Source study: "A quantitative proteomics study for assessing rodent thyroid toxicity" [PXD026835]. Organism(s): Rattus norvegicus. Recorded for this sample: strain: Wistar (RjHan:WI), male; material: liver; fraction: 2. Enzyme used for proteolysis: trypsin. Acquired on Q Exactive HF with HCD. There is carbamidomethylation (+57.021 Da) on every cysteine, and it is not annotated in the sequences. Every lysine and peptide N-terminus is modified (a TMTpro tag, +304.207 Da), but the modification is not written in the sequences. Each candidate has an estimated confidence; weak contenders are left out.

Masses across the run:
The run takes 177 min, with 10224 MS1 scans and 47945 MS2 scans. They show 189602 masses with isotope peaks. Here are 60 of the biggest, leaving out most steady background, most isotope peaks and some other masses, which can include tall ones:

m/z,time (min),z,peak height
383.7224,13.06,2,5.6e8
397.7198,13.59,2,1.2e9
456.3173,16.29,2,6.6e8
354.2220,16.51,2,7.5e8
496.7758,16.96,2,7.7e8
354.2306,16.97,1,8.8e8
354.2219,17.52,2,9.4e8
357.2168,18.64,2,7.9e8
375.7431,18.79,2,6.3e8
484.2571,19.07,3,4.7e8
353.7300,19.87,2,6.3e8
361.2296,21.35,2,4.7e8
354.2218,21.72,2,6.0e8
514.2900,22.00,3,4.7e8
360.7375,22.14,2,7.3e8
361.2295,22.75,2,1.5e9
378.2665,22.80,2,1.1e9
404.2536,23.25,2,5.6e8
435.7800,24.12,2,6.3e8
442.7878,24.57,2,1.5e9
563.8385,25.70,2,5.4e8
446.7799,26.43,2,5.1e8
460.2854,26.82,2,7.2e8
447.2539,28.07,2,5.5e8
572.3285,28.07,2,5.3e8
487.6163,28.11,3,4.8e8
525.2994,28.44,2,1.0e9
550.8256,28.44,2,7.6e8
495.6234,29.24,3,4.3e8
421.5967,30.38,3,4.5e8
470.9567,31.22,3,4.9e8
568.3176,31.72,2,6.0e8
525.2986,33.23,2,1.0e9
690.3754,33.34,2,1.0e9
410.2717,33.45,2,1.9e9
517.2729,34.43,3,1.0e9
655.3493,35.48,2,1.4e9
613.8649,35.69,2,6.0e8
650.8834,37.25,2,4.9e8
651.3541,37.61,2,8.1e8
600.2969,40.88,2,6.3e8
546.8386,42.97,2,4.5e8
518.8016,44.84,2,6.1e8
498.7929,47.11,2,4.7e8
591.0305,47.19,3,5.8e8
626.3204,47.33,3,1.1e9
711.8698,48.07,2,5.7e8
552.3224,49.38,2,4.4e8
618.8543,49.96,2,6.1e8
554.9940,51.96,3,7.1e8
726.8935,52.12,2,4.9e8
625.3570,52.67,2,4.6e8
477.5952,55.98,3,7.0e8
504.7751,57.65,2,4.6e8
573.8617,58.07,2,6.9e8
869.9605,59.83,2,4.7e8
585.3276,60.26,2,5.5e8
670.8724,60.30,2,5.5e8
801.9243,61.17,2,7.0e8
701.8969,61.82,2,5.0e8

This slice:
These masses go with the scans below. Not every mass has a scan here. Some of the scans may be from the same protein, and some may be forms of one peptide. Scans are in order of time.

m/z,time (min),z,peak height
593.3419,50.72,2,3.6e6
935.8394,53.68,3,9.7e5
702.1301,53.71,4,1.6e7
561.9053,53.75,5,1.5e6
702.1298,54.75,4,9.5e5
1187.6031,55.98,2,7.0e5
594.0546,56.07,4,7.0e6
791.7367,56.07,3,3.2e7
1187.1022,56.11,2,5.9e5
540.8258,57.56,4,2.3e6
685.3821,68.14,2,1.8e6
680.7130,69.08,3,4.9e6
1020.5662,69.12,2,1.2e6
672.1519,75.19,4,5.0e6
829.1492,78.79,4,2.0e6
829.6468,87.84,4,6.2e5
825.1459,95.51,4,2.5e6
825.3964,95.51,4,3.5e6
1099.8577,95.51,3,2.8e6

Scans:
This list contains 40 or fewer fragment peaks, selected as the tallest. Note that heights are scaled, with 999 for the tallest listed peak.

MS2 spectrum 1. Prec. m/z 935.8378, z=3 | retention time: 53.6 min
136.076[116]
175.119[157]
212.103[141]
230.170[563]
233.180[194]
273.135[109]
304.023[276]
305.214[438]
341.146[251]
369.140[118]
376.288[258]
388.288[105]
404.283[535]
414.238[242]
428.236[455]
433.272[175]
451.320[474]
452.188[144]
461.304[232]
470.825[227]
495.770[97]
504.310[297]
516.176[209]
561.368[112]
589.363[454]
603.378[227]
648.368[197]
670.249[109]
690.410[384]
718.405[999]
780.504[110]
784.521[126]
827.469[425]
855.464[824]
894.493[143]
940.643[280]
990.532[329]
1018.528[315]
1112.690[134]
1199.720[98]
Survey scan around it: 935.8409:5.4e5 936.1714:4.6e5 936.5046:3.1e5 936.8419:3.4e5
Explained peaks:
451.320 y1
940.643 y3
470.825 y3 2+
1112.690 y5
1199.720 y6
894.493 y11 2+
404.283 b1
461.304 b2
589.363 b3
718.405 b4
855.464 b5
428.236 b5 2+
1018.528 b6
376.288 a1
561.368 a3
690.410 a4
827.469 a5
990.532 a6
212.103 PN internal
341.146 PNE internal
452.188 GQEH internal
136.076 immonium Y
305.214 intact tag
Putative peptide: VGQEHYPNEFTSGDGKK
P(correct): 99%
From: Beta-ureidopropionase (Upb1, Q03248)

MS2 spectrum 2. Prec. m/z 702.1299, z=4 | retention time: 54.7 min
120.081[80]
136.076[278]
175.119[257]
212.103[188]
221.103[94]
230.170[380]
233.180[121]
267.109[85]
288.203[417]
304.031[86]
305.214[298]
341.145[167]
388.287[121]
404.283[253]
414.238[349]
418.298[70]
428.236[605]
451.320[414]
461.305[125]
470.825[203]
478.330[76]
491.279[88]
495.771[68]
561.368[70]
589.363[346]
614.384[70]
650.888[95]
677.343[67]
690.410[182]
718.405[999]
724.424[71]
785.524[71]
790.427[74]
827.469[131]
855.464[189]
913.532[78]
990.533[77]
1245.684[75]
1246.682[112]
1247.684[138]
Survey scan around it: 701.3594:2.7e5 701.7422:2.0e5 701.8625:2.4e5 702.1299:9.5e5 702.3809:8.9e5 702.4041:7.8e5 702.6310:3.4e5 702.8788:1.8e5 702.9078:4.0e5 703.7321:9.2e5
Same neutral mass as scan 1, in a different charge state. Recurring here: that scan's b1, b2, b3, b4, b5, b5 2+, y1 and y3 2+.
Explained peaks:
451.320 y1
470.825 y3 2+
650.888 y7 2+
724.424 y8 2+
404.283 b1
461.305 b2
589.363 b3
718.405 b4
855.464 b5
428.236 b5 2+
561.368 a3
690.410 a4
827.469 a5
212.103 PN internal
267.109 EH internal
341.145 PNE internal
120.081 immonium F
136.076 immonium Y
305.214 intact tag
Putative peptide: VGQEHYPNEFTSGDGKK
P(correct): 99%
From: Beta-ureidopropionase (Upb1, Q03248)

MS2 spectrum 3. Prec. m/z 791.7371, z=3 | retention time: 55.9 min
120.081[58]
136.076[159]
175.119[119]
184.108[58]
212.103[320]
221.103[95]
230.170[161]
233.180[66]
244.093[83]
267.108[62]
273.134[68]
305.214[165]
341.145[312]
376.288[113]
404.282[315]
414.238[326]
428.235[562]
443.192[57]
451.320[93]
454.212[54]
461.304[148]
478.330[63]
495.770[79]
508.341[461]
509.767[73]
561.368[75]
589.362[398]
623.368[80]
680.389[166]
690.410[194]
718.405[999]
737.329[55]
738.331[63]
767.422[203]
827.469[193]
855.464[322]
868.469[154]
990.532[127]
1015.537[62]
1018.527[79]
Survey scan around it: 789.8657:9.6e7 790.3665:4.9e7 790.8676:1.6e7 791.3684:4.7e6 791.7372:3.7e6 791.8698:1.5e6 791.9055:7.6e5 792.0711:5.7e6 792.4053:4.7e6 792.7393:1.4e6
Relative to scan 2, this peptide measures about 432.30 Da lighter. Recurring here: that scan's b1, b2, b3, b4, b5, b5 2+ and y1.
Explained peaks:
451.320 y1
508.341 y2
623.368 y3
680.389 y4
767.422 y5
868.469 y6
1015.537 y7
404.282 b1
461.304 b2
589.362 b3
718.405 b4
855.464 b5
428.235 b5 2+
1018.527 b6
509.767 b6 2+
376.288 a1
561.368 a3
690.410 a4
827.469 a5
990.532 a6
184.108 PN-CO internal
212.103 PN internal
244.093 NE internal
267.108 EH internal
341.145 PNE internal
120.081 immonium F
136.076 immonium Y
305.214 intact tag
Putative peptide: VGQEHYPNEFTSGDGK
P(correct): 99%
From: Beta-ureidopropionase (Upb1, Q03248)

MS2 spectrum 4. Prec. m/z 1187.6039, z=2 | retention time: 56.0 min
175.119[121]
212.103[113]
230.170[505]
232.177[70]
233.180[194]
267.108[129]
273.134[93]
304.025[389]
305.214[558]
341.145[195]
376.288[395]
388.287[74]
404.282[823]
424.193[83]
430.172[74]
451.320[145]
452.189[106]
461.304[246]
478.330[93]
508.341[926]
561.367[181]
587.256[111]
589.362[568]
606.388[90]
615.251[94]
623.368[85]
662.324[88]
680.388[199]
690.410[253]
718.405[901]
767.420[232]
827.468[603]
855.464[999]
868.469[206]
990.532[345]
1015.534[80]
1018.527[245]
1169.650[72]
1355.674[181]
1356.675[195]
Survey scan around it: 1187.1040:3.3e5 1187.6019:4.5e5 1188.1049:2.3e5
Explained peaks:
451.320 y1
508.341 y2
623.368 y3
680.388 y4
767.420 y5
868.469 y6
1015.534 y7
1355.674 y10
404.282 b1
461.304 b2
589.362 b3
718.405 b4
855.464 b5
1018.527 b6
376.288 a1
561.367 a3
690.410 a4
827.468 a5
990.532 a6
212.103 PN internal
267.108 EH internal
341.145 PNE internal
430.172 EHY internal
452.189 GQEH internal
305.214 intact tag
1356.675 y10 isotope
Putative peptide: VGQEHYPNEFTSGDGK selected as M+1
P(correct): 99%
From: Beta-ureidopropionase (Upb1, Q03248)

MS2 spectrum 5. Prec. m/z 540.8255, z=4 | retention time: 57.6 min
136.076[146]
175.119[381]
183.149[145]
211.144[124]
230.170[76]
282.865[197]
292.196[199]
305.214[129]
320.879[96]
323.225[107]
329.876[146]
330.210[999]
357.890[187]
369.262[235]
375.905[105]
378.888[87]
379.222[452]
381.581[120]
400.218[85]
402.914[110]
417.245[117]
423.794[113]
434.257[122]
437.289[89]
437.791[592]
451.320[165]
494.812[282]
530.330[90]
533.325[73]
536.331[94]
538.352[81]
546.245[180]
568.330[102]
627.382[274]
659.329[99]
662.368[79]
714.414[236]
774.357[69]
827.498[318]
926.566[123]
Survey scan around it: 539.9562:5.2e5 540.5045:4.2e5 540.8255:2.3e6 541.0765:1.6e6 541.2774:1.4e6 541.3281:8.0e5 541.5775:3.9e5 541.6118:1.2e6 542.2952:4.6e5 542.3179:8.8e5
Explained peaks:
175.119 y1
417.245 y3
530.330 y4
627.382 y5
714.414 y6
827.498 y7
926.566 y8
369.262 b1 2+
437.791 b2 2+
292.196 b2 3+
494.812 b3 2+
330.210 b3 3+
568.330 b4 2+
379.222 b4 3+
400.218 y3-NH3
183.149 PI-CO internal
211.144 PI internal
305.214 intact tag
Putative peptide: KHNM[+15.9949]VVISPILER
P(correct): 99%
From: Beta-ureidopropionase (Upb1, Q03248)
Likely co-fragmented peptide: EVESVDLPNCR/3 at m/z 541.28, with b2 533.325, y4 546.245, y5 659.329, b3 662.368, y6 774.357

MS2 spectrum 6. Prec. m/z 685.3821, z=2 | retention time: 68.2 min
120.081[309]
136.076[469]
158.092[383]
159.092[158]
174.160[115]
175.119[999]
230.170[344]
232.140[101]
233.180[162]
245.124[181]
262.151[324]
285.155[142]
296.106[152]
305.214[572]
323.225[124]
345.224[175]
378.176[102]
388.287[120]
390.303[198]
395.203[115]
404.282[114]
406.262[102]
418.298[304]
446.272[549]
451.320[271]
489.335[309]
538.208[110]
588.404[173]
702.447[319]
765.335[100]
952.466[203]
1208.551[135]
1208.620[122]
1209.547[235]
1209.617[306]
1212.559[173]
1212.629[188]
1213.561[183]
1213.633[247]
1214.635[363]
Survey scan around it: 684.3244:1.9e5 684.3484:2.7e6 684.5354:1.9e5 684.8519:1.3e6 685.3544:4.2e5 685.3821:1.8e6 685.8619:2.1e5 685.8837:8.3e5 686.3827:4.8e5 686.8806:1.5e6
Explained peaks:
175.119 y1
232.140 y2
395.203 y3
952.466 y8
418.298 b1
489.335 b2
588.404 b3
702.447 b4
158.092 y1-NH3
378.176 y3-NH3
538.208 y4-NH3
765.335 y6-NH3
390.303 a1
285.155 AVN internal
136.076 immonium Y
305.214 intact tag
Putative peptide: IAVNICYGR
P(correct): 99%
From: Beta-ureidopropionase (Upb1, Q03248)

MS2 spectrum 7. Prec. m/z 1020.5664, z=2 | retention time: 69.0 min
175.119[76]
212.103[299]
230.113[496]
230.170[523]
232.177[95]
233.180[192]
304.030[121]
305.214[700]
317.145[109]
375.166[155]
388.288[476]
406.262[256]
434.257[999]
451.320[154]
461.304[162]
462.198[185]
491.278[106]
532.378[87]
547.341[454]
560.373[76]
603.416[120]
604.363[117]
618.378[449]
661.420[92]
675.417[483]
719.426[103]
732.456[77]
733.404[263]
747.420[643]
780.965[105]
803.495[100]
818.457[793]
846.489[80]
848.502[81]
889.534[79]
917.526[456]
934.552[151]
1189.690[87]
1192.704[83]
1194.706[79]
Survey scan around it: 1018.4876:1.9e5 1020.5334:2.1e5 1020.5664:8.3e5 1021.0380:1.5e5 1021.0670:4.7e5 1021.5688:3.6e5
Explained peaks:
230.113 y2
317.145 y3
434.257 b1
547.341 b2
618.378 b3
747.420 b4
818.457 b5
917.526 b6
675.417 b7 2+
780.965 b9 2+
212.103 y2-H2O
462.198 y4-H2O
406.262 a1
719.426 a4
889.534 a6
375.166 PNY internal
532.378 VK internal
603.416 AVK internal
732.456 EAVK internal
305.214 intact tag
Putative peptide: ELAEAVKPNYSPN
P(correct): 99%
From: Beta-ureidopropionase (Upb1, Q03248)

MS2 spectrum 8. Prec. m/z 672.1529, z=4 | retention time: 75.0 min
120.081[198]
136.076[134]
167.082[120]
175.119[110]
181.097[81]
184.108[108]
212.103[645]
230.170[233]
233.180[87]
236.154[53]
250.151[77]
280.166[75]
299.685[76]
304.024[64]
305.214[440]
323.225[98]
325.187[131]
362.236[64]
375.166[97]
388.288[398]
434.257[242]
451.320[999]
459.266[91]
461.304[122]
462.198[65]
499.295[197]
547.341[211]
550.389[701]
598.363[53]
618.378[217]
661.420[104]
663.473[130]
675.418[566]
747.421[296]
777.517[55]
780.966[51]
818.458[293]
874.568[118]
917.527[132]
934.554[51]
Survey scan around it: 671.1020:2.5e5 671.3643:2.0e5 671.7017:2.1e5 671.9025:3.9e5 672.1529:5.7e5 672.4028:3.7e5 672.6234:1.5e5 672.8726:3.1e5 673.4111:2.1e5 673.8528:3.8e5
Explained peaks:
451.320 y1
550.389 y2
663.473 y3
777.517 y4
874.568 y5
434.257 b1
547.341 b2
618.378 b3
747.421 b4
818.458 b5
917.527 b6
675.418 b7 2+
780.966 b9 2+
184.108 PN-CO internal
212.103 PN internal
325.187 PNI internal
375.166 PNY internal
462.198 PNYS internal
136.076 immonium Y
305.214 intact tag
Putative peptide: ELAEAVKPNYSPNIVK selected as M+1
P(correct): 99%
From: Beta-ureidopropionase (Upb1, Q03248)

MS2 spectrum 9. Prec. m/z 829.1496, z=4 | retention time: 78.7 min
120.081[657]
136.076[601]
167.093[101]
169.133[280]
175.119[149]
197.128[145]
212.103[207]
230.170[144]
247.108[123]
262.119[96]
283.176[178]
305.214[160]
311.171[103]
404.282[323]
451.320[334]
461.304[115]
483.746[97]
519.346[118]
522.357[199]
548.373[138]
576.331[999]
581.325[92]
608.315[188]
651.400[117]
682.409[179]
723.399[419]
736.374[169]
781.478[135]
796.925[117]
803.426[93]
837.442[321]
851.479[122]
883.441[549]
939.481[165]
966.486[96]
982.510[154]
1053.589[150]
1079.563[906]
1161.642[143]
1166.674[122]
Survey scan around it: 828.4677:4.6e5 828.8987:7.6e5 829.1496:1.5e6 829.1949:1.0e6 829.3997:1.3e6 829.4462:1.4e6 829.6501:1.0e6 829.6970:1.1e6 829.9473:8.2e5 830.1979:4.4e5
Explained peaks:
175.119 y1
608.315 y5
736.374 y6
883.441 y7
982.510 y8
1079.563 y9
404.282 b1
461.304 b2
576.331 b3
723.399 b4
837.442 b5
966.486 b6
169.133 PV-CO internal
197.128 PV internal
262.119 FN internal
120.081 immonium F
136.076 immonium Y
305.214 intact tag
Putative peptide: VGDFNESTYYM[+15.9949]EGNLGHPVFQTQFGR
P(correct): 90%
From: Beta-ureidopropionase (Upb1, Q03248)

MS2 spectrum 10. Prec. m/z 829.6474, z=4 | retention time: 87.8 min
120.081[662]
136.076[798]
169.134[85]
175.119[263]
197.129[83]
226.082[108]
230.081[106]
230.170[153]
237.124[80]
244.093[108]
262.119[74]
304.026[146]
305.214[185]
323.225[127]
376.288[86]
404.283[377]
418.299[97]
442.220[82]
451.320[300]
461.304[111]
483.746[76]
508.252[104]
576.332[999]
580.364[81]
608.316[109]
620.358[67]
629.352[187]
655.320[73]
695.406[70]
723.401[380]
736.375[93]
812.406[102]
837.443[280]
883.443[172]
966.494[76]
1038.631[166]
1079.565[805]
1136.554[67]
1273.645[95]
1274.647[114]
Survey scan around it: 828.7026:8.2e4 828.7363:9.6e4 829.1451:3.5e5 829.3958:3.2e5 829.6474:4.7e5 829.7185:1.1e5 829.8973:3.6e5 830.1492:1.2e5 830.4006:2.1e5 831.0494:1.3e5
Explained peaks:
175.119 y1
608.316 y5
736.375 y6
883.443 y7
1079.565 y9
1273.645 y11
404.283 b1
461.304 b2
576.332 b3
723.401 b4
837.443 b5
966.494 b6
1136.554 b8-H2O
376.288 a1
695.406 a4
169.134 PV-CO internal
197.129 PV internal
226.082 NE-H2O internal
244.093 NE internal
262.119 FN internal
120.081 immonium F
136.076 immonium Y
305.214 intact tag
1274.647 y11 isotope
Putative peptide: VGDFNESTYYM[+15.9949]EGNLGHPVFQTQFGR selected as M+2
P(correct): 90%
From: Beta-ureidopropionase (Upb1, Q03248)

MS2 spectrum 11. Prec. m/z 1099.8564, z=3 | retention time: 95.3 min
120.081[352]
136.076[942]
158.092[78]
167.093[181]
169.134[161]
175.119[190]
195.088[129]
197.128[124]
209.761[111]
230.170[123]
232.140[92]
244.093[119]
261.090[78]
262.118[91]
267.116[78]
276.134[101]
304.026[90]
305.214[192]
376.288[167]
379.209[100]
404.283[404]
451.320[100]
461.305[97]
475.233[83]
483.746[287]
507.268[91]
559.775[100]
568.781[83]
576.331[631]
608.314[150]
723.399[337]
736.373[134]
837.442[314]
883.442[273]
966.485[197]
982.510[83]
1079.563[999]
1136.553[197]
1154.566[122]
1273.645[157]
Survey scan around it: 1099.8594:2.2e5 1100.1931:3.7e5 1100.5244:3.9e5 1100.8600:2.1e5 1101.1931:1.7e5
Relative to scan 9, this peptide measures about 16.02 Da lighter. The peaks in common include that scan's b5, b6, y1, y5, y6, y7, y8 and y9.
Explained peaks:
175.119 y1
232.140 y2
379.209 y3
507.268 y4
608.314 y5
736.373 y6
883.442 y7
982.510 y8
1079.563 y9
1273.645 y11
404.283 b1
461.305 b2
576.331 b3
723.399 b4
837.442 b5
966.485 b6
1154.566 b8
158.092 y1-NH3
1136.553 b8-H2O
376.288 a1
167.093 GH-CO internal
169.134 PV-CO internal
195.088 GH internal
197.128 PV internal
244.093 NE internal
261.090 ME internal
262.118 FN internal
276.134 FQ internal
120.081 immonium F
136.076 immonium Y
305.214 intact tag
Putative peptide: VGDFNESTYYMEGNLGHPVFQTQFGR
P(correct): 99%
From: Beta-ureidopropionase (Upb1, Q03248)

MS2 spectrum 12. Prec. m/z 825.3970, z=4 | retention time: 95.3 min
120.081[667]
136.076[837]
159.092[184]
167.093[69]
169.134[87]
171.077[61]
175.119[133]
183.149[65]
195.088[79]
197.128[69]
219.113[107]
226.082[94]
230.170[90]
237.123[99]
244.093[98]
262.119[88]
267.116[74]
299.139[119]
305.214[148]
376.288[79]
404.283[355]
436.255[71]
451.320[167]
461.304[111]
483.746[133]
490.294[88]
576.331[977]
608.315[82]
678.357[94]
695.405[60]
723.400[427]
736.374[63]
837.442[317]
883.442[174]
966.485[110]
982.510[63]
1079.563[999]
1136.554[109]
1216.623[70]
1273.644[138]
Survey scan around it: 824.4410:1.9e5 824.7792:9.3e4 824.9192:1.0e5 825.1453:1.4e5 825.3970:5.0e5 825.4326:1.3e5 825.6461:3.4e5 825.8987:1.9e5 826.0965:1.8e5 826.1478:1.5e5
Explained peaks:
175.119 y1
608.315 y5
736.374 y6
883.442 y7
982.510 y8
1079.563 y9
1216.623 y10
1273.644 y11
404.283 b1
461.304 b2
576.331 b3
723.400 b4
837.442 b5
966.485 b6
1136.554 b8-H2O
376.288 a1
695.405 a4
167.093 GH-CO internal
169.134 PV-CO internal
195.088 GH internal
197.128 PV internal
226.082 NE-H2O internal
244.093 NE internal
262.119 FN internal
120.081 immonium F
136.076 immonium Y
305.214 intact tag
Putative peptide: VGDFNESTYYMEGNLGHPVFQTQFGR selected as M+1
P(correct): 99%
From: Beta-ureidopropionase (Upb1, Q03248)

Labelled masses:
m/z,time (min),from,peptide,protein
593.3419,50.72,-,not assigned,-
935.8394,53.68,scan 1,VGQEHYPNEFTSGDGKK,Upb1
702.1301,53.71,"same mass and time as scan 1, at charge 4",VGQEHYPNEFTSGDGKK,Upb1
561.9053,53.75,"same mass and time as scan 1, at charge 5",VGQEHYPNEFTSGDGKK,Upb1
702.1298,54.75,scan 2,VGQEHYPNEFTSGDGKK,Upb1
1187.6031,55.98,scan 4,VGQEHYPNEFTSGDGK selected as M+1,Upb1
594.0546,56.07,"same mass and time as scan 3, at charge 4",VGQEHYPNEFTSGDGK,Upb1
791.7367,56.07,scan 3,VGQEHYPNEFTSGDGK,Upb1
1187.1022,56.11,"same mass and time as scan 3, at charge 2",VGQEHYPNEFTSGDGK,Upb1
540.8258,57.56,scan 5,KHNM[+15.9949]VVISPILER,Upb1
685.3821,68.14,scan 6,IAVNICYGR,Upb1
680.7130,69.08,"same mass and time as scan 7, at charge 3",ELAEAVKPNYSPN,Upb1
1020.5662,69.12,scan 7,ELAEAVKPNYSPN,Upb1
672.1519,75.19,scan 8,ELAEAVKPNYSPNIVK selected as M+1,Upb1
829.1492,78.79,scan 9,VGDFNESTYYM[+15.9949]EGNLGHPVFQTQFGR,Upb1
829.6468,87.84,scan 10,VGDFNESTYYM[+15.9949]EGNLGHPVFQTQFGR selected as M+2,Upb1
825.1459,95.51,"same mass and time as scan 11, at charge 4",VGDFNESTYYMEGNLGHPVFQTQFGR,Upb1
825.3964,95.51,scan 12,VGDFNESTYYMEGNLGHPVFQTQFGR selected as M+1,Upb1
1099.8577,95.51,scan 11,VGDFNESTYYMEGNLGHPVFQTQFGR,Upb1

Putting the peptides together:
- Scans 1, 2, 3, 4, 5, 6, 7, 8, 9, 10, 11 and 12: 7 peptides of Beta-ureidopropionase (Upb1, Q03248). These scans cover residues 157-169, 202-236, 289-305 and 368-383 of its 393 residues.